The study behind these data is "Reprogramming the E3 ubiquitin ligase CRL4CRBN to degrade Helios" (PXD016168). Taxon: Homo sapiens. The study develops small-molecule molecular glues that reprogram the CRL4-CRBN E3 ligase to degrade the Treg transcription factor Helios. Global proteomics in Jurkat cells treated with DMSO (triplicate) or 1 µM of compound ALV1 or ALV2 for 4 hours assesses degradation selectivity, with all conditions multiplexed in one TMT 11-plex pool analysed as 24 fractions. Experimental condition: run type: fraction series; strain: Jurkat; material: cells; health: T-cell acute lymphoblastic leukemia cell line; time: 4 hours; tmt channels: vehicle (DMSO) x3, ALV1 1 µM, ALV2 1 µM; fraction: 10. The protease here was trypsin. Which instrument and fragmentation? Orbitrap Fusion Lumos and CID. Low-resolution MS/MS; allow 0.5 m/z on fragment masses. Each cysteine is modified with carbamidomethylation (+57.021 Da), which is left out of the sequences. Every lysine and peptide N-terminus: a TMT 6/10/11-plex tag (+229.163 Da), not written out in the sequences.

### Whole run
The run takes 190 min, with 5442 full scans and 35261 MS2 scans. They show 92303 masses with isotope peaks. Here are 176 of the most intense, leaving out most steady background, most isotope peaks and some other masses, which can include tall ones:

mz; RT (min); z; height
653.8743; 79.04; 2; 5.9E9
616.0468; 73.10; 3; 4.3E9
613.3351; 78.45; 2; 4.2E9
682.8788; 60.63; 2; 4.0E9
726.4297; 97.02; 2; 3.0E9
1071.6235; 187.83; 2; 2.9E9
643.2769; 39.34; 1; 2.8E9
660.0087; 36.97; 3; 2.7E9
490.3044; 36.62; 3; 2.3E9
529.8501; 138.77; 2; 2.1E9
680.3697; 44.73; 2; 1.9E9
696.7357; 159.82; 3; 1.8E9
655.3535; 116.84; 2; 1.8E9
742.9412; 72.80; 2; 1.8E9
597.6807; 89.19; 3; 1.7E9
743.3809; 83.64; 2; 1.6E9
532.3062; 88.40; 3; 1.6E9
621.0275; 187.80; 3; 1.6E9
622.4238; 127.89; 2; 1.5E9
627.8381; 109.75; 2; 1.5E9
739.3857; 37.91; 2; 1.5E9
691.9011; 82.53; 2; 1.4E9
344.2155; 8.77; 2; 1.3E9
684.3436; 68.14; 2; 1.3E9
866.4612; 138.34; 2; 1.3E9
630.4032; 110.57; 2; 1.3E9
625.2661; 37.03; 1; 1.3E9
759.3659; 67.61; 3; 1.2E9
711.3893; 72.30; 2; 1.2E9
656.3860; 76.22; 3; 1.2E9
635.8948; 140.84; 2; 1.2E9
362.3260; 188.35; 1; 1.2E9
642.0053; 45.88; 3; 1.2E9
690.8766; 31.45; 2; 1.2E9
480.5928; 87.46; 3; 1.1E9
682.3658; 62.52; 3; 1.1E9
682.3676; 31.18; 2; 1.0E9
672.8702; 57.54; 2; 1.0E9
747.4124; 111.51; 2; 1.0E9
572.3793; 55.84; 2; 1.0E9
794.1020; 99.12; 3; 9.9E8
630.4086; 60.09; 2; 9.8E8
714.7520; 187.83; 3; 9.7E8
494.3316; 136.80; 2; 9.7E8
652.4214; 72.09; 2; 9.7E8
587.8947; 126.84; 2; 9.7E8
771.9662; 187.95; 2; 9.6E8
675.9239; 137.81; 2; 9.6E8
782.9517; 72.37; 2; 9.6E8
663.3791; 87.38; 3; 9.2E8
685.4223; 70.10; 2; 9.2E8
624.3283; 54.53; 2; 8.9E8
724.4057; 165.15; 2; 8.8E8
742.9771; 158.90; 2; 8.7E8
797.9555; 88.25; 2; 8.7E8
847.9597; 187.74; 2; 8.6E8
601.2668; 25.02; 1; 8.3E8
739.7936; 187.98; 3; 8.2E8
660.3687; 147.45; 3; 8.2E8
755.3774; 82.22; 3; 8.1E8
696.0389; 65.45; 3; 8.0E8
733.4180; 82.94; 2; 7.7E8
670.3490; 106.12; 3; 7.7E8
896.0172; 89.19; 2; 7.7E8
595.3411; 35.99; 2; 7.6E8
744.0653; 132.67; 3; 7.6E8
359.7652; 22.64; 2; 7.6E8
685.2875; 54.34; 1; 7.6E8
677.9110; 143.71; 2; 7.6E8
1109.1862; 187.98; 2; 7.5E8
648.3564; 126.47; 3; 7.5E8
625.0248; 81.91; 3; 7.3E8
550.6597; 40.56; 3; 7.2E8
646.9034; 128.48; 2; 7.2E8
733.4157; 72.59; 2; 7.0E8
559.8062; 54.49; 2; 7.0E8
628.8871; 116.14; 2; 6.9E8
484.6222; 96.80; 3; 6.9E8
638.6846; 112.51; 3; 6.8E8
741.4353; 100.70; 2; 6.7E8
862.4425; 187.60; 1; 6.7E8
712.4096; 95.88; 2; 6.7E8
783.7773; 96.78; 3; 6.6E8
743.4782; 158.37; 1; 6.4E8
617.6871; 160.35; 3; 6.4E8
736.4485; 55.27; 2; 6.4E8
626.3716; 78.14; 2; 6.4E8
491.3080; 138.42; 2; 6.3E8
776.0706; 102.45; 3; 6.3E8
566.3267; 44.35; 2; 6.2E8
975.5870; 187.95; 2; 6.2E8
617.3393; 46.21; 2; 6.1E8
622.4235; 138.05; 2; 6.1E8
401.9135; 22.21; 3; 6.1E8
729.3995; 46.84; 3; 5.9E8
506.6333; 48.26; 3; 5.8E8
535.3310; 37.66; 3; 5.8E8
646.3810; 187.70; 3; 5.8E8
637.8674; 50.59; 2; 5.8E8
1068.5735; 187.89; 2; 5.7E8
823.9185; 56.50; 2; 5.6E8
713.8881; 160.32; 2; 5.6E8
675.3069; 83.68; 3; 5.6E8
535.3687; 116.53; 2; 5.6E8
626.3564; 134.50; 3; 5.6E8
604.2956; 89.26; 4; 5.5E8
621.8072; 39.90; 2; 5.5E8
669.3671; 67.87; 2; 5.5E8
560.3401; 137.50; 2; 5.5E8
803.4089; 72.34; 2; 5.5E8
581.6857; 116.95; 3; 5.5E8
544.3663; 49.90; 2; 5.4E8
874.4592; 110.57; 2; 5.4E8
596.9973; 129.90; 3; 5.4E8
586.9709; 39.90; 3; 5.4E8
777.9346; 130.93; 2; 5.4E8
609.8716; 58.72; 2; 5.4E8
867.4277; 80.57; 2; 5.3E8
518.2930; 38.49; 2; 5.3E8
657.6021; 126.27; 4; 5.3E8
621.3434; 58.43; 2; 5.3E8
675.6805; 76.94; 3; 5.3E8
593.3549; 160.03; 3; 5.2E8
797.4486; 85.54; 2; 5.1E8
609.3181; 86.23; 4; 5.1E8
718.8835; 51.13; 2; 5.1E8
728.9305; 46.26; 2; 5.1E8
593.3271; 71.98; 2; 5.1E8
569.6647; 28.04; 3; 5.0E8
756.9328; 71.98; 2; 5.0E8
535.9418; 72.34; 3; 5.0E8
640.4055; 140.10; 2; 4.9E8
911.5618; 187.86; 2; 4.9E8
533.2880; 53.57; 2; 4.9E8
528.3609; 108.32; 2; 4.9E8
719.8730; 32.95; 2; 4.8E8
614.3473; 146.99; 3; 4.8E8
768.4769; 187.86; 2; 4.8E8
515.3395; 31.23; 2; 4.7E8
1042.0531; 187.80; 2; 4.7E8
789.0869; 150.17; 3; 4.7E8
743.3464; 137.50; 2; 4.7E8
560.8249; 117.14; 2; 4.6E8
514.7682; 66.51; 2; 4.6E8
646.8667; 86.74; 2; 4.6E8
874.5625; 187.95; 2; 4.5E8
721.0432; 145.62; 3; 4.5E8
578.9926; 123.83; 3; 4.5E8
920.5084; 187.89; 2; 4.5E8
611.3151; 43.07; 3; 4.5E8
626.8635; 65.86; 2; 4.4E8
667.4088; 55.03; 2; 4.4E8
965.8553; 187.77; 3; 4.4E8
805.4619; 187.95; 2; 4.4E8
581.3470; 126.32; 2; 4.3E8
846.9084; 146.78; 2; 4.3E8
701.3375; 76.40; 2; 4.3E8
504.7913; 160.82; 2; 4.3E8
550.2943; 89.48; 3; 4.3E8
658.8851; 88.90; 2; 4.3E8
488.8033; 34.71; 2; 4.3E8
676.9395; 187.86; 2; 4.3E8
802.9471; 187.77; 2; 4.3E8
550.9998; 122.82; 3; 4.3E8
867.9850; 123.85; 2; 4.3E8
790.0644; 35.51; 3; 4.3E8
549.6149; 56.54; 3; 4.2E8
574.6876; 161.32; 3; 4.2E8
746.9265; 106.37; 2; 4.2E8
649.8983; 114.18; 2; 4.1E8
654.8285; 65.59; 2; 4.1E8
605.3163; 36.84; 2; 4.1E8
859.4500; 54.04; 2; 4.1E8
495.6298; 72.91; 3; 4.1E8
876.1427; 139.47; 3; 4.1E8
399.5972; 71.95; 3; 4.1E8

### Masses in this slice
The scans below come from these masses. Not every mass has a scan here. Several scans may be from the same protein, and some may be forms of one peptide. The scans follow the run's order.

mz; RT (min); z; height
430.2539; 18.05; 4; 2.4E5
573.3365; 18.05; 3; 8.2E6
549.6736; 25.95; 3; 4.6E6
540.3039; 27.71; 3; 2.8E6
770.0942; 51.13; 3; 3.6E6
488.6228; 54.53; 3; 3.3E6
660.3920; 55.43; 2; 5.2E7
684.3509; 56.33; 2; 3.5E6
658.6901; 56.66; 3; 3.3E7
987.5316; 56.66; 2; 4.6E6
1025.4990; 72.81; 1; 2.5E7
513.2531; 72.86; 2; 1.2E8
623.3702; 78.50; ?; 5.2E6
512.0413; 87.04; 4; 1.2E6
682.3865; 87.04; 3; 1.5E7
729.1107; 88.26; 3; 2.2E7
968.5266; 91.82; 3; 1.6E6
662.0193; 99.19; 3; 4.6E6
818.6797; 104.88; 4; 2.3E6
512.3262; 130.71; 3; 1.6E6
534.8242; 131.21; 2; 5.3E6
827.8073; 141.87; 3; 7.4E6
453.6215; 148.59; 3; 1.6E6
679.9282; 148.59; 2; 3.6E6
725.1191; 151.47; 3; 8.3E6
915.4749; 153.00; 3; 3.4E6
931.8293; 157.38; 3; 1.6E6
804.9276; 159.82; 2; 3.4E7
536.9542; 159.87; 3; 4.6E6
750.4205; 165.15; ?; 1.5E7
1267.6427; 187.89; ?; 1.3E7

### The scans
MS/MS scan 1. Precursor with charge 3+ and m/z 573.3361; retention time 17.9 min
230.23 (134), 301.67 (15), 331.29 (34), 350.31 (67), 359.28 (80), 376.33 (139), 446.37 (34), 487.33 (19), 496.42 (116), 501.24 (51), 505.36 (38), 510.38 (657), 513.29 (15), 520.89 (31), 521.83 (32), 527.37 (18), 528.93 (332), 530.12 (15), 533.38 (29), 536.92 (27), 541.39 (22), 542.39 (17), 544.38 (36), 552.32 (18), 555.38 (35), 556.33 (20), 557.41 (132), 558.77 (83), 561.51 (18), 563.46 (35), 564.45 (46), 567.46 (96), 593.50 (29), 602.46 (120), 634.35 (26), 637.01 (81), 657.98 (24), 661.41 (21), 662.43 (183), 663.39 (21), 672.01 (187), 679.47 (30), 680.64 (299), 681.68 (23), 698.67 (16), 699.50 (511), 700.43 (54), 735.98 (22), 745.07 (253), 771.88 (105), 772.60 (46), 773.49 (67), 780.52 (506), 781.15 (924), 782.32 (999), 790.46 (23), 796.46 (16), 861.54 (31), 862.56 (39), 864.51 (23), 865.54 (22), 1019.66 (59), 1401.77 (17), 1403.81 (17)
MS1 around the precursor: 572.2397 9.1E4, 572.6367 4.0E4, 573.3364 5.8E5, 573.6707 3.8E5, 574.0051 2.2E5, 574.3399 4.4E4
Best candidate: ESSEKPPEK
Certainty: confident, 99%
Protein: Microtubule-associated protein 1A (MAP1A, P78559)
Peak assignments: 331.29 = a(1) | 350.31 = y(4)^2 | 359.28 = b(1) | 376.33 = y(1) | 446.37 = b(2) | 510.38 = b(5)^2 | 528.93 = y(5)^2 | 533.38 = b(3) | 558.77 = b(6)^2 | 567.46 = prec-H2O^3 | 593.50 = y(6)^2 | 602.46 = y(3) | 637.01 = y(7)^2 | 662.43 = b(4) | 663.39 = b(4) iso1 | 680.64 = y(8)^2 | 699.50 = y(4) | 700.43 = y(4) iso1 | 1019.66 = b(5)

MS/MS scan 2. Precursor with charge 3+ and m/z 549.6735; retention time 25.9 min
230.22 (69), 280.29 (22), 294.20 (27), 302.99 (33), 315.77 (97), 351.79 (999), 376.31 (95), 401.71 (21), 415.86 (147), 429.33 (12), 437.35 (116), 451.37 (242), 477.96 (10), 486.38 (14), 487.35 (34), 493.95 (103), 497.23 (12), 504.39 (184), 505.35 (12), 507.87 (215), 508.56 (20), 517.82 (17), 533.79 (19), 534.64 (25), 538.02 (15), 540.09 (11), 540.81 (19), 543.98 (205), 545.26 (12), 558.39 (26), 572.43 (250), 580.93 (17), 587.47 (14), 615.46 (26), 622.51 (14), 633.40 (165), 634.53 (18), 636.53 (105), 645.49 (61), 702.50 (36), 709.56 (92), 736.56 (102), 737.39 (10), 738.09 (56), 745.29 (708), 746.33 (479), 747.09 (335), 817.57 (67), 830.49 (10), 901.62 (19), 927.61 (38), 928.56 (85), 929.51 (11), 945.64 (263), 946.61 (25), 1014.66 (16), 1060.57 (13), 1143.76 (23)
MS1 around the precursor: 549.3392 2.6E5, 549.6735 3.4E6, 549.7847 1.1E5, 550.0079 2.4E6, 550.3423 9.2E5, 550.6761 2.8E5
Best candidate: KDQALEQK
Certainty: confident, 99%
Protein: Microtubule-associated protein 1A (MAP1A, P78559)
Peak assignments: 294.20 = b(1)^2 | 351.79 = b(2)^2 | 376.31 = y(1) | 415.86 = b(3)^2 | 451.37 = b(4)^2 | 487.35 = y(2)-NH3 | 504.39 = y(2) | 505.35 = y(2) iso1 | 507.87 = b(5)^2 | 543.98 = prec-H2O^3 | 572.43 = b(6)^2 | 587.47 = b(1) | 615.46 = y(3)-H2O | 633.40 = y(3) | 634.53 = y(3) iso1 | 636.53 = b(7)^2 | 702.50 = b(2) | 817.57 = y(5) | 901.62 = b(4) | 927.61 = y(6)-H2O | 928.56 = y(6)-NH3 | 929.51 = y(6)-NH3 iso1 | 945.64 = y(6) | 946.61 = y(6) iso1 | 1014.66 = b(5) | 1143.76 = b(6)

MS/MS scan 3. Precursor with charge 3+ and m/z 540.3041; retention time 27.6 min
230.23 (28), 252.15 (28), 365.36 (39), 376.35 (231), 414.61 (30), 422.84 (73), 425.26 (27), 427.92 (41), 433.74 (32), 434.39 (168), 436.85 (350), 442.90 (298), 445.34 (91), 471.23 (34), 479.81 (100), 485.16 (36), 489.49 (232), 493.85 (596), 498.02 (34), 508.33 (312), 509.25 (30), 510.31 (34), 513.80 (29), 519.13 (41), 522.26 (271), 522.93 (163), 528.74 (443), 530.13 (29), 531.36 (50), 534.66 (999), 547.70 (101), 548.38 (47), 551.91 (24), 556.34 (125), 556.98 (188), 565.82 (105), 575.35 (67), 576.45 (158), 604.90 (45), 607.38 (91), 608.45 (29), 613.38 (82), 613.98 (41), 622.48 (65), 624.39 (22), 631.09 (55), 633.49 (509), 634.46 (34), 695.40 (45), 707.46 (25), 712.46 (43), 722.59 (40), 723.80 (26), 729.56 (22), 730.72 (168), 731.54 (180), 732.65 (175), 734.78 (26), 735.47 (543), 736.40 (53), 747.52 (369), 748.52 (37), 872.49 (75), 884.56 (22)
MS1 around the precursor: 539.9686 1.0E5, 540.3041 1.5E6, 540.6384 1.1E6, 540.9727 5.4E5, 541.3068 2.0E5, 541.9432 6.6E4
Best candidate: YDVQHNGSLK
Certainty: confident, 99%
Protein: Inositol hexakisphosphate and diphosphoinositol-pentakisphosphate kinase 2 (PPIP5K2, O43314)
Peak assignments: 376.35 = y(1) | 436.85 = b(5)^2 | 442.90 = y(6)^2 | 489.49 = y(2) | 493.85 = b(6)^2 | 508.33 = b(2) | 509.25 = b(2) iso1 | 522.26 = b(7)^2 | 534.66 = prec-H2O^3 | 556.34 = y(8)^2 | 565.82 = b(8)^2 | 576.45 = y(3) | 607.38 = b(3) | 608.45 = b(3) iso1 | 613.38 = b(9)-H2O^2 | 622.48 = b(9)^2 | 633.49 = y(4) | 634.46 = y(4) iso1 | 735.47 = b(4) | 736.40 = b(4) iso1 | 747.52 = y(5) | 748.52 = y(5) iso1 | 872.49 = b(5) | 884.56 = y(6)

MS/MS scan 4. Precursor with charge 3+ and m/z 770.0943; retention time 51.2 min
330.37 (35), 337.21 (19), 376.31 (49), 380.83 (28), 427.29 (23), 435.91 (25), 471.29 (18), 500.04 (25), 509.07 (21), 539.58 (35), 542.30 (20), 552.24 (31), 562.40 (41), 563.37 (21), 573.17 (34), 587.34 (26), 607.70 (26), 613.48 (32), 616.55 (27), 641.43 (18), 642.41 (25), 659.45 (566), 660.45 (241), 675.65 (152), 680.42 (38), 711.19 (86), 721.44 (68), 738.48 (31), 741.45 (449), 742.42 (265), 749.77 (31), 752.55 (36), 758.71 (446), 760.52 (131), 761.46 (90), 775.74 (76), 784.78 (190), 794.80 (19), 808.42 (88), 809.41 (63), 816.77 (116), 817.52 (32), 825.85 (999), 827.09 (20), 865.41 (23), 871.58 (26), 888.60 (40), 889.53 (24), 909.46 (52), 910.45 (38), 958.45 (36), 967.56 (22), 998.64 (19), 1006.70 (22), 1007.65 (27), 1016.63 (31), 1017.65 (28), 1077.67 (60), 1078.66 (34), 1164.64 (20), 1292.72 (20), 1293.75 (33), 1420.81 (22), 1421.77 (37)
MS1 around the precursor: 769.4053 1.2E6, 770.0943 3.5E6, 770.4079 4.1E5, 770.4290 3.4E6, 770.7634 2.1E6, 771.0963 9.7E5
Best candidate: AGLAAQPPAASQGAQTPGEK
Certainty: confident, 99%
Protein: SAYSvFN domain-containing protein 1 (SAYSD1, Q9NPB0)
Peak assignments: 376.31 = y(1) | 380.83 = y(5)^2 | 471.29 = b(3) | 542.30 = b(4) | 562.40 = y(3) | 613.48 = b(5) | 616.55 = y(10)^2 | 642.41 = y(4)-NH3 | 659.45 = y(4) | 660.45 = y(4) iso1 | 675.65 = b(13)^2 | 711.19 = b(14)^2 | 741.45 = b(6) | 742.42 = b(6) iso1 | 760.52 = y(5) | 784.78 = y(14)^2 | 816.77 = b(16)-H2O^2 | 825.85 = b(16)^2 | 871.58 = y(6)-NH3 | 888.60 = y(6) | 889.53 = y(6) iso1 | 1006.70 = b(9) | 1016.63 = y(8) | 1077.67 = b(10) | 1078.66 = b(10) iso1 | 1164.64 = b(11) | 1292.72 = b(12) | 1420.81 = b(14)

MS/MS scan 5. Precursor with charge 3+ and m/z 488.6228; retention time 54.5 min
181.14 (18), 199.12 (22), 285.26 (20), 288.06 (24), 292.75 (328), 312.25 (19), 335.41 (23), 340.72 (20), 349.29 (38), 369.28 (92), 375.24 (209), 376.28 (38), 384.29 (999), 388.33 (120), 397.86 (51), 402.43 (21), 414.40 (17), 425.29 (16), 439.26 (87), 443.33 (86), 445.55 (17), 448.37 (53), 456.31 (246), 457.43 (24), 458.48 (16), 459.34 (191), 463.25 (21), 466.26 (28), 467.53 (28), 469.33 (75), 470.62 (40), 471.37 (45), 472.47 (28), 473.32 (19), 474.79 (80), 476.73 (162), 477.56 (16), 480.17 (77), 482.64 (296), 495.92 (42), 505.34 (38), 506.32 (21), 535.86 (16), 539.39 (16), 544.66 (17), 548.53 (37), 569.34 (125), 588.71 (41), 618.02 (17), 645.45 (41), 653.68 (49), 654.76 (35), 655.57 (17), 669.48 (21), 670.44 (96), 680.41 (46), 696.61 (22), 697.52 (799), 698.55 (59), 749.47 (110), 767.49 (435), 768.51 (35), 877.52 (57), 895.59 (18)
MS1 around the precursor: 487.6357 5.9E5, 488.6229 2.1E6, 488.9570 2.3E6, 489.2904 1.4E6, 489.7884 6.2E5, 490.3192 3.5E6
Best candidate: GTVPLPTISGHR
Certainty: confident, 99%
Protein: Microtubule-associated protein 1A (MAP1A, P78559)
Peak assignments: 285.26 = y(5)^2 | 292.75 = b(4)^2 | 312.25 = y(2) | 369.28 = y(3) | 375.24 = y(7)-H2O^2 | 384.29 = y(7)^2 | 388.33 = b(2) | 397.86 = b(6)^2 | 439.26 = y(4)-NH3 or b(7)-H2O^2 | 448.37 = b(7)^2 | 456.31 = y(4) | 457.43 = y(4) iso1 | 459.34 = a(3) | 469.33 = b(3)-H2O | 482.64 = prec-H2O^3 | 495.92 = b(8)-H2O^2 | 548.53 = b(9)^2 | 569.34 = y(5) | 645.45 = b(11)^2 | 669.48 = a(5) | 670.44 = y(6) | 697.52 = b(5) | 698.55 = b(5) iso1 | 749.47 = y(7)-H2O | 767.49 = y(7) | 768.51 = y(7) iso1 | 895.59 = b(7)

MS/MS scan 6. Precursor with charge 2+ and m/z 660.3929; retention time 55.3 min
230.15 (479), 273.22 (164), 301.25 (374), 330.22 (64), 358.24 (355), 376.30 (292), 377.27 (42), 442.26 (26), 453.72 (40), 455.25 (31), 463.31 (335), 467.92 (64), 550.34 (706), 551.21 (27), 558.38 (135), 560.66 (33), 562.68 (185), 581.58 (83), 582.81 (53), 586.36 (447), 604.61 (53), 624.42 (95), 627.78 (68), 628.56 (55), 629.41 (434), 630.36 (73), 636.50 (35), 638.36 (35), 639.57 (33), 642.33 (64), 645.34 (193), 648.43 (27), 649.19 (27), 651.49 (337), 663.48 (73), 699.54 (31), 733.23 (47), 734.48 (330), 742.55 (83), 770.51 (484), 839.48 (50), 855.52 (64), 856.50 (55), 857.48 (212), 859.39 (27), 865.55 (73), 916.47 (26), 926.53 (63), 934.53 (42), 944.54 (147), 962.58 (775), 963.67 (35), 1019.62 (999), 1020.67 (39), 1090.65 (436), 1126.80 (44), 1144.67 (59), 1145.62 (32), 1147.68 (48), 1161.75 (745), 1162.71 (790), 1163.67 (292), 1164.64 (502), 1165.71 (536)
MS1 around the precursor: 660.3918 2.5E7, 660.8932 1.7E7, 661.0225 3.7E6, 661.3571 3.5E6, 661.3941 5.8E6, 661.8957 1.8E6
Best candidate: AGPMALSSK
Certainty: confident, 99%
Protein: Microtubule-associated protein 1A (MAP1A, P78559)
Peak assignments: 273.22 = a(1) | 301.25 = b(1) | 330.22 = a(2) | 358.24 = b(2) | 376.30 = y(1) | 377.27 = y(1) iso1 | 455.25 = b(3) | 463.31 = y(2) | 550.34 = y(3) | 551.21 = y(3) iso1 | 558.38 = a(4) | 586.36 = b(4) | 645.34 = y(4)-H2O | 651.49 = prec-H2O^2 | 663.48 = y(4) | 734.48 = y(5) | 742.55 = a(6) | 770.51 = b(6) | 839.48 = b(7)-H2O | 857.48 = b(7) | 865.55 = y(6) | 926.53 = b(8)-H2O | 944.54 = b(8) | 962.58 = y(7) | 963.67 = y(7) iso1 | 1019.62 = y(8) | 1020.67 = y(8) iso1

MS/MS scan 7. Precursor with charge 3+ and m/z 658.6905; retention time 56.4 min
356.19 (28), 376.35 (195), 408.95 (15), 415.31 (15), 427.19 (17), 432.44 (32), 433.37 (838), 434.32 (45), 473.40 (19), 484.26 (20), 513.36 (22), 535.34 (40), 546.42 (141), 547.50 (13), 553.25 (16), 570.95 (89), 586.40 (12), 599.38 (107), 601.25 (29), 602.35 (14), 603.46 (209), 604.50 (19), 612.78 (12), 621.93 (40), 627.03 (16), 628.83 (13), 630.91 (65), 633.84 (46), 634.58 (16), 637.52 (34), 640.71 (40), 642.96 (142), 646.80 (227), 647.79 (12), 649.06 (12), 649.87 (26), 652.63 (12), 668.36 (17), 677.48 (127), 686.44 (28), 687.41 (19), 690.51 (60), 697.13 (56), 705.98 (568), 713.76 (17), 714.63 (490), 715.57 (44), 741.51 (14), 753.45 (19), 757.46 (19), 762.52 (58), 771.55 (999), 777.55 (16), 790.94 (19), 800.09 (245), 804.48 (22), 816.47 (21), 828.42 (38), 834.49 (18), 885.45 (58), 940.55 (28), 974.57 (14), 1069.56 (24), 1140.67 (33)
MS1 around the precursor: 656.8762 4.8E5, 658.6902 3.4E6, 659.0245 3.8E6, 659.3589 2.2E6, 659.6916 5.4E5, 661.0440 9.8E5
Best candidate: ENQIPEEAGSSGLGK
Certainty: confident, 99%
Protein: PCNA-associated factor (PCLAF, Q15004)
Peak assignments: 376.35 = y(1) | 433.37 = y(2) | 434.32 = y(2) iso1 | 535.34 = b(7)^2 | 546.42 = y(3) | 547.50 = y(3) iso1 | 570.95 = b(8)^2 | 599.38 = b(9)^2 | 601.25 = b(3) | 602.35 = b(3) iso1 | 603.46 = y(4) | 604.50 = y(4) iso1 | 621.93 = y(11)-H2O^2 | 630.91 = y(11)^2 | 633.84 = b(10)-H2O^2 | 642.96 = b(10)^2 | 677.48 = b(11)-H2O^2 | 690.51 = y(5) | 705.98 = b(12)-H2O^2 | 714.63 = b(12)^2 or b(4) | 762.52 = b(13)-H2O^2 | 771.55 = b(13)^2 | 800.09 = b(14)^2 | 940.55 = b(6) | 1069.56 = b(7) | 1140.67 = b(8)

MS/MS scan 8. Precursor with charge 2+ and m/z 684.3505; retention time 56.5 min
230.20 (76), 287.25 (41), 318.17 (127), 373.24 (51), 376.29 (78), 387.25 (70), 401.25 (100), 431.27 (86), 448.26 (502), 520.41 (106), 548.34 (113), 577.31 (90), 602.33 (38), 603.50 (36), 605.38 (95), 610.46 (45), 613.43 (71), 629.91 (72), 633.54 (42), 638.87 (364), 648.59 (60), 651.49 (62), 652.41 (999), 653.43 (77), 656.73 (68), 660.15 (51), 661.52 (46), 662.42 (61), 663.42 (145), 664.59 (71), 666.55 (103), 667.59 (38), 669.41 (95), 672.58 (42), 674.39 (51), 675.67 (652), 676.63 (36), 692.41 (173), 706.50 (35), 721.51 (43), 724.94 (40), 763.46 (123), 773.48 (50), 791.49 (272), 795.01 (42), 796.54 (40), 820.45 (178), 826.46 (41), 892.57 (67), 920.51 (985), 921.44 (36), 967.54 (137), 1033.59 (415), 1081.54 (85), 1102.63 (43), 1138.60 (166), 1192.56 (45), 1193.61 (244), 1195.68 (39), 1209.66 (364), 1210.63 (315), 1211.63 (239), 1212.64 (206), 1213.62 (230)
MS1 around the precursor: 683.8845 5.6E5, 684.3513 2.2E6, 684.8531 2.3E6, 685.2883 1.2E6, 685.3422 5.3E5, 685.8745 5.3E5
Best candidate: GNFGSVELCR
Certainty: confident, 99%
Protein: Tyrosine-protein kinase JAK3 (JAK3, P52333)
Peak assignments: 287.25 = b(1) | 318.17 = y(2)-NH3 | 373.24 = a(2) | 401.25 = b(2) | 431.27 = y(3)-NH3 | 448.26 = y(3) | 520.41 = a(3) | 548.34 = b(3) | 577.31 = y(4) | 605.38 = b(4) | 674.39 = b(5)-H2O | 675.67 = prec-H2O^2 | 692.41 = b(5) | 763.46 = y(6) | 773.48 = b(6)-H2O | 791.49 = b(6) | 820.45 = y(7) | 892.57 = a(7) | 920.51 = b(7) | 921.44 = b(7) iso1 | 967.54 = y(8) | 1033.59 = b(8) | 1081.54 = y(9) | 1193.61 = b(9)

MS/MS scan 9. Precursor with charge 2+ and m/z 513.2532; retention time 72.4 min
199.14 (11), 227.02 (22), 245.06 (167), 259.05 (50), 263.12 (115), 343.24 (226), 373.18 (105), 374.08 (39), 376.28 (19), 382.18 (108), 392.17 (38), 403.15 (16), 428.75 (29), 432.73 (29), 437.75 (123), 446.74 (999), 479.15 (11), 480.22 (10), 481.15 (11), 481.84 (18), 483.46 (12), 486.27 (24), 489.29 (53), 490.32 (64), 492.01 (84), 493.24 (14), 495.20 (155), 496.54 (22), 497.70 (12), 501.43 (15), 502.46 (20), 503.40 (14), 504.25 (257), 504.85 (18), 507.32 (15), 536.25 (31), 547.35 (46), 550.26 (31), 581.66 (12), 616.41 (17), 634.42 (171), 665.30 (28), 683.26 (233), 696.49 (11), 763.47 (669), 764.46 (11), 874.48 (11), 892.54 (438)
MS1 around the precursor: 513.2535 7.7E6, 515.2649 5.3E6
Best candidate: IFGSEED
Certainty: confident, 99%
Protein: Rho GTPase-activating protein 15 (ARHGAP15, Q53QZ3)
Peak assignments: 245.06 = y(2)-H2O | 263.12 = y(2) | 343.24 = b(1) | 392.17 = y(3) | 490.32 = b(2) | 504.25 = prec-H2O^2 | 536.25 = y(5) | 547.35 = b(3) | 634.42 = b(4) | 665.30 = y(6)-H2O | 683.26 = y(6) | 763.47 = b(5) | 764.46 = b(5) iso1 | 892.54 = b(6)

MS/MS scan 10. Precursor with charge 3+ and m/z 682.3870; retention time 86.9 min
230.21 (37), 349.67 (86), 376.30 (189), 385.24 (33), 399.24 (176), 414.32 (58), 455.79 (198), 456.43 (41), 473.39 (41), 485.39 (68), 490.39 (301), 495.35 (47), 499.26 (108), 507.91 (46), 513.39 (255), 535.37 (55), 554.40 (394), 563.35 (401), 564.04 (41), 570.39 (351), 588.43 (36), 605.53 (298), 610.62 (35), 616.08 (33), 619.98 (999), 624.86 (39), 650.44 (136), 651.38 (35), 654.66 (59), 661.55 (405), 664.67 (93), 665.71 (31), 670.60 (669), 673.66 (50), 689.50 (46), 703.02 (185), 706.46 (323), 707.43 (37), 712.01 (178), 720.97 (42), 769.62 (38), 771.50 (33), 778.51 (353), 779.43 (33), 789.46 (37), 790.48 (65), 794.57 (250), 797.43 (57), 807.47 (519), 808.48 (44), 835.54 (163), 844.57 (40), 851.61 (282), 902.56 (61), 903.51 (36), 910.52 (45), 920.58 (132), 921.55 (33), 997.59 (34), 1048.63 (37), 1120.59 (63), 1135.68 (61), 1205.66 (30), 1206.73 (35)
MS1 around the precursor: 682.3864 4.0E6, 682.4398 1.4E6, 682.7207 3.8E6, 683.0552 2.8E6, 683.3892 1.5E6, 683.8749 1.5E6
Best candidate: APHYVLSQLTTDNK
Certainty: confident, 99%
Protein: Nuclear factor of activated T-cells 5 (NFAT5, O94916)
Peak assignments: 349.67 = b(4)^2 | 376.30 = y(1) | 399.24 = b(5)^2 | 455.79 = b(6)^2 | 473.39 = y(2)-NH3 | 490.39 = y(2) | 499.26 = b(7)^2 | 535.37 = b(3) | 554.40 = b(8)-H2O^2 | 563.35 = b(8)^2 | 588.43 = y(3)-NH3 | 605.53 = y(3) | 619.98 = b(9)^2 | 624.86 = y(9)^2 | 661.55 = b(10)-H2O^2 | 670.60 = b(10)^2 | 689.50 = y(4)-NH3 | 706.46 = y(4) | 707.43 = y(4) iso1 | 712.01 = b(11)-H2O^2 | 720.97 = b(11)^2 | 778.51 = b(12)^2 | 789.46 = y(5)-H2O | 790.48 = y(5)-NH3 | 797.43 = b(5) | 807.47 = y(5) | 808.48 = y(5) iso1 | 835.54 = b(13)^2 | 902.56 = y(6)-H2O | 910.52 = b(6) | 920.58 = y(6) | 921.55 = y(6) iso1 | 997.59 = b(7) | 1048.63 = y(7) | 1135.68 = y(8)

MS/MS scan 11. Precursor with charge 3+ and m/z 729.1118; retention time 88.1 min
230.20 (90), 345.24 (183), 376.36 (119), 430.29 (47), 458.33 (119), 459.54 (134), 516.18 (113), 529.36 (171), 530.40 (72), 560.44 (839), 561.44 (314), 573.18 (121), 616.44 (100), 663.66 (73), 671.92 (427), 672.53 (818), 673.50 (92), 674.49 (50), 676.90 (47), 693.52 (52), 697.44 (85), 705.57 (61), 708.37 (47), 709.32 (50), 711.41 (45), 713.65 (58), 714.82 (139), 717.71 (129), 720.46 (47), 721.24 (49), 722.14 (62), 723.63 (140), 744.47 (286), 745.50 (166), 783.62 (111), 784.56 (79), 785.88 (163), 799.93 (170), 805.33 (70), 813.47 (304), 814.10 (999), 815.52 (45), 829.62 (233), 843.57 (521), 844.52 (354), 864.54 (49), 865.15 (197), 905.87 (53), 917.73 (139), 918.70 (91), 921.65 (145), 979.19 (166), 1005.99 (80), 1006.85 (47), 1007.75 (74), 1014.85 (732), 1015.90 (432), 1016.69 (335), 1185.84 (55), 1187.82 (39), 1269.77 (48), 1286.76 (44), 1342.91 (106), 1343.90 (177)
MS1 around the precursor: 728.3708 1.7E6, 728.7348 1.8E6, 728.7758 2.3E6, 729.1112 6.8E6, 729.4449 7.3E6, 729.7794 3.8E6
Best candidate: DLASGAVPTNLKPSK
Certainty: confident, 99%
Protein: Microtubule-associated protein 1A (MAP1A, P78559)
Peak assignments: 345.24 = b(1) | 376.36 = y(1) | 430.29 = a(2) | 458.33 = b(2) | 459.54 = y(4)^2 | 516.18 = y(5)^2 | 529.36 = b(3) | 530.40 = b(3) iso1 | 560.44 = y(3) | 561.44 = y(3) iso1 | 573.18 = y(6)^2 | 616.44 = b(4) | 671.92 = y(8)^2 | 744.47 = b(6) | 745.50 = b(6) iso1 | 785.88 = y(11)^2 | 813.47 = b(12)^2 | 843.57 = b(7) | 844.52 = b(7) iso1 | 864.54 = y(13)^2 | 905.87 = b(14)^2 | 917.73 = y(4) | 918.70 = y(4) iso1 | 1342.91 = y(8)

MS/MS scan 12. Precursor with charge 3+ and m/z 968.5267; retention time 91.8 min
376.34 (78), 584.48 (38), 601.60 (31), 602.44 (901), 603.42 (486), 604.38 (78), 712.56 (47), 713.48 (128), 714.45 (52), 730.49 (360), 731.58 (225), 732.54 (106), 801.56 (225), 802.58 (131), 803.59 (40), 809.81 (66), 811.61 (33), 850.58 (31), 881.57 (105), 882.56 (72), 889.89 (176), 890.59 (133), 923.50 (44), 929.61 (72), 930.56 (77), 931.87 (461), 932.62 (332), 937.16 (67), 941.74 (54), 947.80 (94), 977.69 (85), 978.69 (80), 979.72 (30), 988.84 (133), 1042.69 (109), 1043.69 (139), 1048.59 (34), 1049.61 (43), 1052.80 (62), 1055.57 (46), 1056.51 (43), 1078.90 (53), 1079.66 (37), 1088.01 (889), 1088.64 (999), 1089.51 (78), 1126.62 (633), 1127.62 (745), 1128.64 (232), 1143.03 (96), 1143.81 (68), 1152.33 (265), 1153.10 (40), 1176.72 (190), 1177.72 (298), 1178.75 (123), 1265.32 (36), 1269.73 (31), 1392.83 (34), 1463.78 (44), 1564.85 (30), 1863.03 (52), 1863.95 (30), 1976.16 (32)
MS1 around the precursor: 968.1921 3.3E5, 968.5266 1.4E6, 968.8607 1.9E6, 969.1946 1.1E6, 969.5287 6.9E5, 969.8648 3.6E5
Best candidate: GPGPGGSAASSAPPAATAQVLQAQPEK
Certainty: fairly confident, 90%
Protein: RING finger protein unkempt homolog (UNK, Q9C0B0)
Peak assignments: 376.34 = y(1) | 584.48 = y(3)-H2O | 602.44 = y(3) | 713.48 = y(4)-NH3 | 714.45 = y(4)-NH3 iso1 | 730.49 = y(4) | 801.56 = y(5) | 802.58 = y(5) iso1 | 881.57 = b(9) | 882.56 = b(9) iso1 | 889.89 = y(15)^2 | 929.61 = y(6) | 931.87 = b(20)^2 | 1042.69 = y(7) | 1055.57 = b(11) | 1088.01 = b(23)^2 | 1126.62 = b(12) | 1143.03 = b(24)-H2O^2 or b(24)-NH3^2 | 1269.73 = y(9)

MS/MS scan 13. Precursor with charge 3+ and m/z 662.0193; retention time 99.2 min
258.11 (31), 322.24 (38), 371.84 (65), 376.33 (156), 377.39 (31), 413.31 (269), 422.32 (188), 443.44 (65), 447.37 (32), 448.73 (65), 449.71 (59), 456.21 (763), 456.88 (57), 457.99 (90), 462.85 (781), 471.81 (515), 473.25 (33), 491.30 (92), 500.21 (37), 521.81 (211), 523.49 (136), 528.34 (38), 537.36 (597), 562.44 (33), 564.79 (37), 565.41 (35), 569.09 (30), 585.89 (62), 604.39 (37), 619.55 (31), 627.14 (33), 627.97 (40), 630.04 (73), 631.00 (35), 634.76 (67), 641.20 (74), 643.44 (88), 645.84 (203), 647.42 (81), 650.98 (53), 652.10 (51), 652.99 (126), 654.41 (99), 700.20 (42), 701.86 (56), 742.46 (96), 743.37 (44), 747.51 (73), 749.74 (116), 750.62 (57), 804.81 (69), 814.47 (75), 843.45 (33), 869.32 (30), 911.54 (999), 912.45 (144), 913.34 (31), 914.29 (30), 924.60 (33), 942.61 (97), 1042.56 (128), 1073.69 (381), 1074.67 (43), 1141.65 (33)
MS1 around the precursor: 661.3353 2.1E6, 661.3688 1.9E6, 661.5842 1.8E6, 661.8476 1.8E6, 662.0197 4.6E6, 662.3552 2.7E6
Best candidate: IYHVTVMPCYDK
Certainty: confident, 99%
Protein: Cytosolic iron-sulfur assembly component 3 (CIAO3, Q9H6Q4)
Peak assignments: 322.24 = b(3)^2 | 371.84 = b(4)^2 | 376.33 = y(1) | 377.39 = y(1) iso1 | 413.31 = b(5)-H2O^2 | 422.32 = b(5)^2 | 456.21 = y(5)^2 | 462.85 = b(6)-H2O^2 | 471.81 = b(6)^2 | 491.30 = y(2) | 521.81 = y(6)^2 | 537.36 = b(7)^2 | 585.89 = b(8)^2 | 643.44 = b(3) | 654.41 = y(3) | 742.46 = b(4) | 743.37 = b(4) iso1 | 747.51 = b(10)^2 | 814.47 = y(4) | 843.45 = b(5) | 911.54 = y(5) | 912.45 = y(5) iso1 | 924.60 = b(6)-H2O | 942.61 = b(6) | 1042.56 = y(6) | 1073.69 = b(7) | 1074.67 = b(7) iso1 | 1141.65 = y(7)

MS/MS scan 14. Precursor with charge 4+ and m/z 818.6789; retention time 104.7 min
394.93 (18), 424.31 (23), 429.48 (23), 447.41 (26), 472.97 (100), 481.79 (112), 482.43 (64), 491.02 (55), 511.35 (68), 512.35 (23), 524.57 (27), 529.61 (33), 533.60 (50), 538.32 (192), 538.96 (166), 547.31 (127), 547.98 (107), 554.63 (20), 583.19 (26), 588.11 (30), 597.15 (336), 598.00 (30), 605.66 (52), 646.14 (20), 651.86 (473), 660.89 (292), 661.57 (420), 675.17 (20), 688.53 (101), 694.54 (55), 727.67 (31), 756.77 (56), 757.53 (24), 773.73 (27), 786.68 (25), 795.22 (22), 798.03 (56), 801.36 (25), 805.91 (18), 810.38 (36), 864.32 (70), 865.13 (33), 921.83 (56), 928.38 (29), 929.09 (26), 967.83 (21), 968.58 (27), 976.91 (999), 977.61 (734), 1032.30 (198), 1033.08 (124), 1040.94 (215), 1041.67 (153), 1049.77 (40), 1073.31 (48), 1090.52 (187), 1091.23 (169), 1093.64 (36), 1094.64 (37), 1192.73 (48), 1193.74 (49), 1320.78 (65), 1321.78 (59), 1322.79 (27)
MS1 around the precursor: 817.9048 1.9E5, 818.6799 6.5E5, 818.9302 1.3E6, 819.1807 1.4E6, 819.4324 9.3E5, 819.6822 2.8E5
Best candidate: GHSPPTSSLVQPQSQYQLSQMTFHK
Certainty: confident, 99%
Protein: Tyrosine-protein kinase JAK3 (JAK3, P52333)
Peak assignments: 424.31 = b(2) | 481.79 = b(8)-H2O^2 | 511.35 = b(3) | 512.35 = b(3) iso1 | 538.32 = b(9)-H2O^2 | 547.31 = b(9)^2 | 597.15 = b(10)^2 | 660.89 = b(11)^2 | 976.91 = y(14)^2 | 1040.94 = y(15)^2 | 1090.52 = y(16)^2 or y(7)-NH3 | 1093.64 = b(9) | 1192.73 = b(10) | 1320.78 = b(11) | 1321.78 = b(11) iso1

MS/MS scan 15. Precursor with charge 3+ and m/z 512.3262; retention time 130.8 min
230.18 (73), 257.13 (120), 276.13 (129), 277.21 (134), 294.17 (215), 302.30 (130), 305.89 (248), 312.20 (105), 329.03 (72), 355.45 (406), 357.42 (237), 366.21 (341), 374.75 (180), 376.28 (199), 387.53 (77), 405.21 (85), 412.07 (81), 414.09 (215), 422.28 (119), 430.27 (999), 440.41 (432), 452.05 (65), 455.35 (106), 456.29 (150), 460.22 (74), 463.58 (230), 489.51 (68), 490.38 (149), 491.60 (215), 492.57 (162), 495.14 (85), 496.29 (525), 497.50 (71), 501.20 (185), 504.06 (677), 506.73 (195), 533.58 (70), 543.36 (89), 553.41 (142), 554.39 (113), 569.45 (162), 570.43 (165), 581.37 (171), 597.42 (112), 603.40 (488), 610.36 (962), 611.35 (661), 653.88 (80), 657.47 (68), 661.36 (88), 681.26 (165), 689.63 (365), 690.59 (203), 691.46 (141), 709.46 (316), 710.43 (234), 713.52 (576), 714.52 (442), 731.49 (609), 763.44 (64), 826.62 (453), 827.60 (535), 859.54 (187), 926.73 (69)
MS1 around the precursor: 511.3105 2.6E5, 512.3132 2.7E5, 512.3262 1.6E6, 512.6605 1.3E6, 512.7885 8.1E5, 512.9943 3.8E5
Best candidate: VITLGLVGLQHR
Certainty: confident, 99%
Protein: Amidophosphoribosyltransferase (PPAT, Q06203)
Peak assignments: 277.21 = y(4)^2 | 294.17 = y(2)-H2O or y(8)^3 | 305.89 = y(5)^2 | 312.20 = y(2) | 355.45 = y(6)^2 | 412.07 = y(7)^2 | 414.09 = b(6)^2 | 422.28 = y(3)-H2O | 440.41 = y(8)^2 or y(3) | 463.58 = b(7)^2 | 543.36 = b(3) | 553.41 = y(4) | 603.40 = b(10)-H2O^2 or y(11)^2 | 610.36 = y(5) | 681.26 = b(11)^2 | 709.46 = y(6) | 713.52 = b(5) | 826.62 = b(6)

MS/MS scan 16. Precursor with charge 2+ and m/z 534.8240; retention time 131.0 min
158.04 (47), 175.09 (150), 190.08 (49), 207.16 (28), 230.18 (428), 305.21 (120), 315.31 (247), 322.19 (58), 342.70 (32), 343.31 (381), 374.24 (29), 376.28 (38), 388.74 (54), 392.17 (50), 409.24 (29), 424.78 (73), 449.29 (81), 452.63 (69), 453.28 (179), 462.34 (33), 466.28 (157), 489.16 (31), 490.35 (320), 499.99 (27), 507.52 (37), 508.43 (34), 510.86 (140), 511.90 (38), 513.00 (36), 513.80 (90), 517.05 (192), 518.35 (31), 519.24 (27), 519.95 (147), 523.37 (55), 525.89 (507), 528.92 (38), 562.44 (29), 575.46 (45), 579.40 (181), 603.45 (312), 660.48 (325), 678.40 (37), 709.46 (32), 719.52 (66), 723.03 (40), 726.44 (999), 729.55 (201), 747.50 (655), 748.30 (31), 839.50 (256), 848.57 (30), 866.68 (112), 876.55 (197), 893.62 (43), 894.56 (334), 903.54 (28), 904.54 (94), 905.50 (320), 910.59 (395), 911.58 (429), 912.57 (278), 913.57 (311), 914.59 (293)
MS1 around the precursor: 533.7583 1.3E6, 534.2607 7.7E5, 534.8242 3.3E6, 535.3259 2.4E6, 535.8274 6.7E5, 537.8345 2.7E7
Best candidate: IFLGSFR
Certainty: confident, 99%
Protein: Protein diaphanous homolog 1 (DIAPH1, O60610)
Peak assignments: 158.04 = y(1)-NH3 | 175.09 = y(1) | 305.21 = y(2)-NH3 | 315.31 = a(1) | 322.19 = y(2) | 343.31 = b(1) | 392.17 = y(3)-NH3 | 409.24 = y(3) | 449.29 = y(4)-NH3 | 462.34 = a(2) | 466.28 = y(4) | 490.35 = b(2) | 525.89 = prec-H2O^2 | 575.46 = a(3) | 579.40 = y(5) | 603.45 = b(3) | 660.48 = b(4) | 709.46 = y(6)-NH3 | 719.52 = a(5) | 726.44 = y(6) | 729.55 = b(5)-H2O | 747.50 = b(5) | 876.55 = b(6)-H2O | 894.56 = b(6)

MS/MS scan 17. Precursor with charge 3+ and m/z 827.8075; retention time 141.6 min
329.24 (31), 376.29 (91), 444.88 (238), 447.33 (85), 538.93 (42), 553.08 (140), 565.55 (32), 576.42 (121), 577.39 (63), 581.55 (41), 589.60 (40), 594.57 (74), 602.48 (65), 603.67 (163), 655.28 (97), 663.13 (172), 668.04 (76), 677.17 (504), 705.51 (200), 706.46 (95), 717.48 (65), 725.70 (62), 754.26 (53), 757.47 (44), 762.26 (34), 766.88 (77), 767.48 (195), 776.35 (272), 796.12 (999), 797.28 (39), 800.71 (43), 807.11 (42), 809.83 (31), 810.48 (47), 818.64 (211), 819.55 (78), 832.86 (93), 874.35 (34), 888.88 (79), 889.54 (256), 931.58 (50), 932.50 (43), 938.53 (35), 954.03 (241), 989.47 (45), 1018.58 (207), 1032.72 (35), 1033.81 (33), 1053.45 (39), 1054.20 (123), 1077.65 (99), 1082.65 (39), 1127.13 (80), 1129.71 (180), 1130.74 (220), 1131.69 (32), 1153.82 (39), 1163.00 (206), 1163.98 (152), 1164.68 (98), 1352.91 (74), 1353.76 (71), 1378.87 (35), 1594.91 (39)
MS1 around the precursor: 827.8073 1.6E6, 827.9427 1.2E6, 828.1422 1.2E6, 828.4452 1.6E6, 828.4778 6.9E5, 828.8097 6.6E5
Best candidate: VSKN(deam)SETFPTILEEAK
Certainty: fairly confident, 90%
Protein: Protein diaphanous homolog 1 (DIAPH1, O60610)
Peak assignments: 329.24 = b(1) | 376.29 = y(1) | 444.88 = b(4)^2 | 447.33 = y(2) | 553.08 = b(6)^2 | 565.55 = y(8)^2 | 576.42 = y(3) | 603.67 = b(7)^2 | 668.04 = b(8)-H2O^2 | 677.17 = b(8)^2 | 705.51 = y(4) | 706.46 = y(4) iso1 | 725.70 = b(9)^2 | 754.26 = y(11)^2 | 776.35 = b(10)^2 | 818.64 = y(5) | 819.55 = y(5) iso1 | 832.86 = b(11)^2 | 931.58 = y(6) | 954.03 = b(13)^2 | 1032.72 = y(7) | 1129.71 = y(8) | 1352.91 = b(8) | 1353.76 = b(8) iso1

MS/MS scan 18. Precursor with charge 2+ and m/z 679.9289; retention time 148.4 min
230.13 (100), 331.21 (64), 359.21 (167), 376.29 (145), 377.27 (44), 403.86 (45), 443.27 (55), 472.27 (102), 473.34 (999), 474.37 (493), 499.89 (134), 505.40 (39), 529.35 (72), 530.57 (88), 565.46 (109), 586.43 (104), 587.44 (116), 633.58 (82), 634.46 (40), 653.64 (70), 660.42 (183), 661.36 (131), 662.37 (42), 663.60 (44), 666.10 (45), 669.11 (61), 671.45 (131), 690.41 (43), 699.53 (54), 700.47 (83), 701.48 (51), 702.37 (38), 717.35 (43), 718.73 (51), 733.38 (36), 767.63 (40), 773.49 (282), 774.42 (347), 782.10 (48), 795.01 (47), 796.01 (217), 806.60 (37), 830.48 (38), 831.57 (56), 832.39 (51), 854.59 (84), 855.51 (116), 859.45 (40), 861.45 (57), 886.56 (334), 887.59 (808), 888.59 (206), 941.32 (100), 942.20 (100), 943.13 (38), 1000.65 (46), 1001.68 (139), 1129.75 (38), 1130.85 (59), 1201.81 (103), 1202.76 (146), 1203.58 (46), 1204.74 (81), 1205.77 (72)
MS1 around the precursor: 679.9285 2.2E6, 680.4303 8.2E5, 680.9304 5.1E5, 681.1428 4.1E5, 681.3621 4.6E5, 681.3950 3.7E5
Best candidate: ELGMLIPK
Certainty: confident, 99%
Protein: Transcription factor EB (TFEB, P19484)
Peak assignments: 331.21 = a(1) | 359.21 = b(1) | 376.29 = y(1) | 377.27 = y(1) iso1 | 472.27 = b(2) | 473.34 = y(2) | 529.35 = b(3) | 586.43 = y(3) | 660.42 = b(4) | 699.53 = y(4) | 773.49 = b(5) | 830.48 = y(5) | 886.56 = b(6) | 887.59 = y(6) | 888.59 = y(6) iso1 | 1000.65 = y(7)

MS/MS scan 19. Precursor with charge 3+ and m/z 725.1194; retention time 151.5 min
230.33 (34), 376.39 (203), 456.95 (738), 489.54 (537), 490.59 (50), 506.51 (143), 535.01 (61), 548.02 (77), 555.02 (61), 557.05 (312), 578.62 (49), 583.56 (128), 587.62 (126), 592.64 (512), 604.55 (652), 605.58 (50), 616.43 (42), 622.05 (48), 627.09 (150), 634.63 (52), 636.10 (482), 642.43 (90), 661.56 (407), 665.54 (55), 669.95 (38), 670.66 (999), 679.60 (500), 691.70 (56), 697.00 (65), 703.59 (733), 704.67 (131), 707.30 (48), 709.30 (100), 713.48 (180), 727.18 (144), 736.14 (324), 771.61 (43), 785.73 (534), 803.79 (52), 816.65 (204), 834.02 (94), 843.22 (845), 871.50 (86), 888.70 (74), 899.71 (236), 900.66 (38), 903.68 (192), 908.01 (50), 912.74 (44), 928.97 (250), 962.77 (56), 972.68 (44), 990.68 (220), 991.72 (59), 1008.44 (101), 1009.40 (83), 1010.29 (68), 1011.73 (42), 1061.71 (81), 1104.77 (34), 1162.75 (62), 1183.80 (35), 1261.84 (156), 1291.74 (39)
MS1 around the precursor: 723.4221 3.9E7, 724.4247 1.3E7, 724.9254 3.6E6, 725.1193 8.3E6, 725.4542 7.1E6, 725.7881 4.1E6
Best candidate: KPLDVTASSLVDLK
Certainty: confident, 99%
Protein: Coiled-coil domain-containing protein 174 (CCDC174, Q6PII3)
Peak assignments: 376.39 = y(1) | 456.95 = b(4)^2 | 489.54 = y(2) | 490.59 = y(2) iso1 | 506.51 = b(5)^2 | 557.05 = b(6)^2 | 583.56 = b(7)-H2O^2 | 587.62 = b(1) | 592.64 = b(7)^2 | 604.55 = y(3) | 605.58 = y(3) iso1 | 627.09 = b(8)-H2O^2 | 636.10 = b(8)^2 | 670.66 = b(9)-H2O^2 | 679.60 = b(9)^2 | 703.59 = y(4) | 704.67 = y(4) iso1 | 727.18 = b(10)-H2O^2 | 736.14 = b(10)^2 | 785.73 = b(11)^2 | 816.65 = y(5) | 834.02 = b(12)-H2O^2 | 843.22 = b(12)^2 | 899.71 = b(13)^2 | 903.68 = y(6) | 912.74 = b(4) | 972.68 = y(7)-H2O | 990.68 = y(7) | 991.72 = y(7) iso1 | 1011.73 = b(5) | 1061.71 = y(8) | 1162.75 = y(9) | 1183.80 = b(7) | 1261.84 = y(10)

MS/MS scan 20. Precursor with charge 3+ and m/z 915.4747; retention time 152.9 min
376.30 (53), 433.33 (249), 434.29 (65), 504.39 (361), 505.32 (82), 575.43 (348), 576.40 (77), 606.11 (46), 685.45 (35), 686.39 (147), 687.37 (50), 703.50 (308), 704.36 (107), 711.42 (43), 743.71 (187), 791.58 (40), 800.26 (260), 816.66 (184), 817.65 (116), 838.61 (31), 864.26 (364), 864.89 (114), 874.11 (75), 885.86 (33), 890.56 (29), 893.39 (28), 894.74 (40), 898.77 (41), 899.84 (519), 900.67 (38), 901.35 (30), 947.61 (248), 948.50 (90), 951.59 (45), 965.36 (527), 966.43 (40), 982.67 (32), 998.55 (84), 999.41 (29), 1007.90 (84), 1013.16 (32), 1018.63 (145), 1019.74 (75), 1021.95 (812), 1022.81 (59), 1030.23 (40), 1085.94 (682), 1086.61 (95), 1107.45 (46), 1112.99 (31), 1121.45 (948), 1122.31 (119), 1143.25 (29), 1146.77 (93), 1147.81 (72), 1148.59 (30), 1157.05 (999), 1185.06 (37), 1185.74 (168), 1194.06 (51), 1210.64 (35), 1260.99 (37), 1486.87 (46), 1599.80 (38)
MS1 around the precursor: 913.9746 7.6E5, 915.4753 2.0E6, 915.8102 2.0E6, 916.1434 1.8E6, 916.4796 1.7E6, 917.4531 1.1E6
Best candidate: ETHNAESPDFQLQAMIQAAGK
Certainty: confident, 99%
Protein: Chromodomain-helicase-DNA-binding protein 7 (CHD7, Q9P2D1)
Peak assignments: 376.30 = y(1) | 433.33 = y(2) | 434.29 = y(2) iso1 | 504.39 = y(3) | 505.32 = y(3) iso1 | 575.43 = y(4) | 576.40 = y(4) iso1 | 703.50 = y(5) | 704.36 = y(5) iso1 | 711.42 = b(4) | 743.71 = b(11)^2 | 800.26 = b(12)^2 | 816.66 = y(6) | 817.65 = y(6) iso1 | 864.26 = b(13)^2 | 874.11 = y(14)^2 | 890.56 = b(14)-H2O^2 | 893.39 = b(6)-H2O | 899.84 = b(14)^2 | 947.61 = y(7) | 948.50 = y(7) iso1 | 965.36 = b(15)^2 | 998.55 = b(7) | 999.41 = b(7) iso1 | 1018.63 = y(8) | 1019.74 = y(8) iso1 | 1021.95 = b(16)^2 | 1085.94 = b(17)^2 | 1121.45 = b(18)^2 | 1143.25 = y(19)^2 | 1146.77 = y(9) | 1147.81 = y(9) iso1 | 1157.05 = b(19)^2 | 1210.64 = b(9)

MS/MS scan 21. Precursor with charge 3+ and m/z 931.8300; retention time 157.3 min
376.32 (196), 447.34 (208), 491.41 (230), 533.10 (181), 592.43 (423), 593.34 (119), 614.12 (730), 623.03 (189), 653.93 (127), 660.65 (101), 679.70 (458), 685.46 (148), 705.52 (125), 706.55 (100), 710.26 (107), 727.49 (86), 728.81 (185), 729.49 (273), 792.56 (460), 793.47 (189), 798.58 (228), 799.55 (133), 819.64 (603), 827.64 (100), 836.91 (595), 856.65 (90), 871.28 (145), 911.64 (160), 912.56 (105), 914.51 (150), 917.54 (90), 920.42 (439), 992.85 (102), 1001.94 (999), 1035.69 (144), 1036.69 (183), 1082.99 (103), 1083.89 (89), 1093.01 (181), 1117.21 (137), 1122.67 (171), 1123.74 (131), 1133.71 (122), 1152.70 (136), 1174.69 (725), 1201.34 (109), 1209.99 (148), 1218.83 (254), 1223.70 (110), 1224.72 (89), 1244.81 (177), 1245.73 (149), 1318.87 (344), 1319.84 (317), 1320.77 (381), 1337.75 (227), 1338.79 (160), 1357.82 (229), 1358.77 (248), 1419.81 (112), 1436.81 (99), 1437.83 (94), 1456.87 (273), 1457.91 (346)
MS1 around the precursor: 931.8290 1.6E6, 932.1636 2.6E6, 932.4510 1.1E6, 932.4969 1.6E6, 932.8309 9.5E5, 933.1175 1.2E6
Best candidate: GDVALLNCTAIVNTSNESLTDK
Certainty: confident, 99%
Protein: Ganglioside-induced differentiation-associated protein 2 (GDAP2, Q9NXN4)
Peak assignments: 376.32 = y(1) | 491.41 = y(2) | 592.43 = y(3) | 593.34 = y(3) iso1 | 679.70 = b(11)^2 | 685.46 = b(5) | 705.52 = y(4) | 792.56 = y(5) | 793.47 = y(5) iso1 | 798.58 = b(6) | 799.55 = b(6) iso1 | 827.64 = b(14)-H2O^2 | 836.91 = b(14)^2 | 871.28 = b(15)-H2O^2 | 1001.94 = b(17)^2 | 1035.69 = y(7) | 1122.67 = y(8) | 1123.74 = y(8) iso1 | 1209.99 = b(21)^2 | 1223.70 = y(9) | 1224.72 = y(9) iso1 | 1244.81 = b(10) | 1245.73 = b(10) iso1 | 1320.77 = y(10)-NH3 | 1337.75 = y(10) | 1338.79 = y(10) iso1 | 1357.82 = b(11) | 1419.81 = y(11)-NH3 | 1436.81 = y(11) | 1437.83 = y(11) iso1 | 1456.87 = b(12)

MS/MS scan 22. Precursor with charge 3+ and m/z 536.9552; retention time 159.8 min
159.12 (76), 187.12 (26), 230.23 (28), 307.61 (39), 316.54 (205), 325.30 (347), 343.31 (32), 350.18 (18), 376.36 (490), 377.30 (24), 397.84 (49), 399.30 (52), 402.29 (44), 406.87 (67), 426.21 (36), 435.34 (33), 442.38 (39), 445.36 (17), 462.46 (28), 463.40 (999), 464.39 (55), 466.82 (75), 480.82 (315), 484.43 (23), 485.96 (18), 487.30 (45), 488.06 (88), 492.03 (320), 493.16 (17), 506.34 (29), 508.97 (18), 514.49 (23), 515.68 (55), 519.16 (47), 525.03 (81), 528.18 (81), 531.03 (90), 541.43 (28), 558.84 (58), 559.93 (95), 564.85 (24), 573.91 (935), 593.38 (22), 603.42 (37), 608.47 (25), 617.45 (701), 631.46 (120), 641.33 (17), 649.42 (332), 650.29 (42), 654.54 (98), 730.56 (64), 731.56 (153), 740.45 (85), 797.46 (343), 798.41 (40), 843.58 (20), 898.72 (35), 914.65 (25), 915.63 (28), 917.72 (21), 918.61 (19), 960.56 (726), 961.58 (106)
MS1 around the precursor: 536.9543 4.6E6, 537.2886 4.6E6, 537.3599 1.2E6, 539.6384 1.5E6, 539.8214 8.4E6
Best candidate: EFSFGYWSK
Certainty: confident, 99%
Protein: Coiled-coil domain-containing protein 174 (CCDC174, Q6PII3)
Peak assignments: 159.12 = imm W | 325.30 = y(3)^2 | 376.36 = y(1) | 377.30 = y(1) iso1 | 399.30 = b(5)^2 | 406.87 = y(4)^2 | 435.34 = y(5)^2 | 463.40 = y(2) | 464.39 = y(2) iso1 | 480.82 = b(6)^2 | 506.34 = b(2) | 531.03 = prec-H2O^3 | 564.85 = b(7)-H2O^2 | 573.91 = b(7)^2 | 593.38 = b(3) | 617.45 = b(8)^2 | 631.46 = y(3)-H2O | 649.42 = y(3) | 650.29 = y(3) iso1 | 740.45 = b(4) | 797.46 = b(5) | 798.41 = b(5) iso1 | 960.56 = b(6) | 961.58 = b(6) iso1

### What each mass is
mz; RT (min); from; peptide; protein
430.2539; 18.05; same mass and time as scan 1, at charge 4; ESSEKPPEK; MAP1A
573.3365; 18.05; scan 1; ESSEKPPEK; MAP1A
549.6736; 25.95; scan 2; KDQALEQK; MAP1A
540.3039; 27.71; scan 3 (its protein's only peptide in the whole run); YDVQHNGSLK; PPIP5K2 (rests on one peptide)
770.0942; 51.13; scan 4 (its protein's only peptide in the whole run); AGLAAQPPAASQGAQTPGEK; SAYSD1 (rests on one peptide)
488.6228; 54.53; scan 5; GTVPLPTISGHR; MAP1A
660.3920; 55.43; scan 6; AGPMALSSK; MAP1A
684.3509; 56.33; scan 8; GNFGSVELCR; JAK3
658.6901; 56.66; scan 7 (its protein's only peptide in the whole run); ENQIPEEAGSSGLGK; PCLAF (rests on one peptide)
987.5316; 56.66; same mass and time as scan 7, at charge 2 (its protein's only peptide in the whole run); ENQIPEEAGSSGLGK; PCLAF (rests on one peptide)
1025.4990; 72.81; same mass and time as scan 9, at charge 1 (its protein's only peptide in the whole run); IFGSEED; ARHGAP15 (rests on one peptide)
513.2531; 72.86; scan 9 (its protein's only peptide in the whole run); IFGSEED; ARHGAP15 (rests on one peptide)
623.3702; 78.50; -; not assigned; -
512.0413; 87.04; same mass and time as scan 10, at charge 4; APHYVLSQLTTDNK; NFAT5
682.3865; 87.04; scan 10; APHYVLSQLTTDNK; NFAT5
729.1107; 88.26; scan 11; DLASGAVPTNLKPSK; MAP1A
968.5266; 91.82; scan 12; GPGPGGSAASSAPPAATAQVLQAQPEK; UNK
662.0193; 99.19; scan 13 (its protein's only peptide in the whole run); IYHVTVMPCYDK; CIAO3 (rests on one peptide)
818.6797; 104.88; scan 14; GHSPPTSSLVQPQSQYQLSQMTFHK; JAK3
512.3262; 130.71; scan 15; VITLGLVGLQHR; PPAT
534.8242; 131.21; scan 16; IFLGSFR; DIAPH1
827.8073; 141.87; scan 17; VSKN(deam)SETFPTILEEAK; DIAPH1
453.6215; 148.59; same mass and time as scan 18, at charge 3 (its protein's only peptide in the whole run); ELGMLIPK; TFEB (rests on one peptide)
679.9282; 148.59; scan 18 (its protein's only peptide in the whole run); ELGMLIPK; TFEB (rests on one peptide)
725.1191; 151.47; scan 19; KPLDVTASSLVDLK; CCDC174
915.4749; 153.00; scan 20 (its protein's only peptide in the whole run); ETHNAESPDFQLQAMIQAAGK; CHD7 (rests on one peptide)
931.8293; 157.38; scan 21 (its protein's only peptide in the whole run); GDVALLNCTAIVNTSNESLTDK; GDAP2 (rests on one peptide)
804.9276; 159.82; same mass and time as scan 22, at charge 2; EFSFGYWSK; CCDC174
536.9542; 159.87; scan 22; EFSFGYWSK; CCDC174
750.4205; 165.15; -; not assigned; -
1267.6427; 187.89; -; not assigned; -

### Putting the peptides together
- Scans 1, 2, 5, 6 and 11: 5 peptides of Microtubule-associated protein 1A (MAP1A, P78559). These scans cover residues 298-312, 365-373, 510-521, 1547-1554 and 2676-2684 of its 2803 residues.
- Scans 8 and 14: 2 peptides of Tyrosine-protein kinase JAK3 (JAK3, P52333). These scans cover residues 491-515 and 831-840 of its 1124 residues.
- Scans 16 and 17: 2 peptides of Protein diaphanous homolog 1 (DIAPH1, O60610). These scans cover residues 862-868 and 1250-1265 of its 1272 residues.
- Scans 19 and 22: 2 peptides of Coiled-coil domain-containing protein 174 (CCDC174, Q6PII3). These scans cover residues 6-19 and 369-377 of its 467 residues.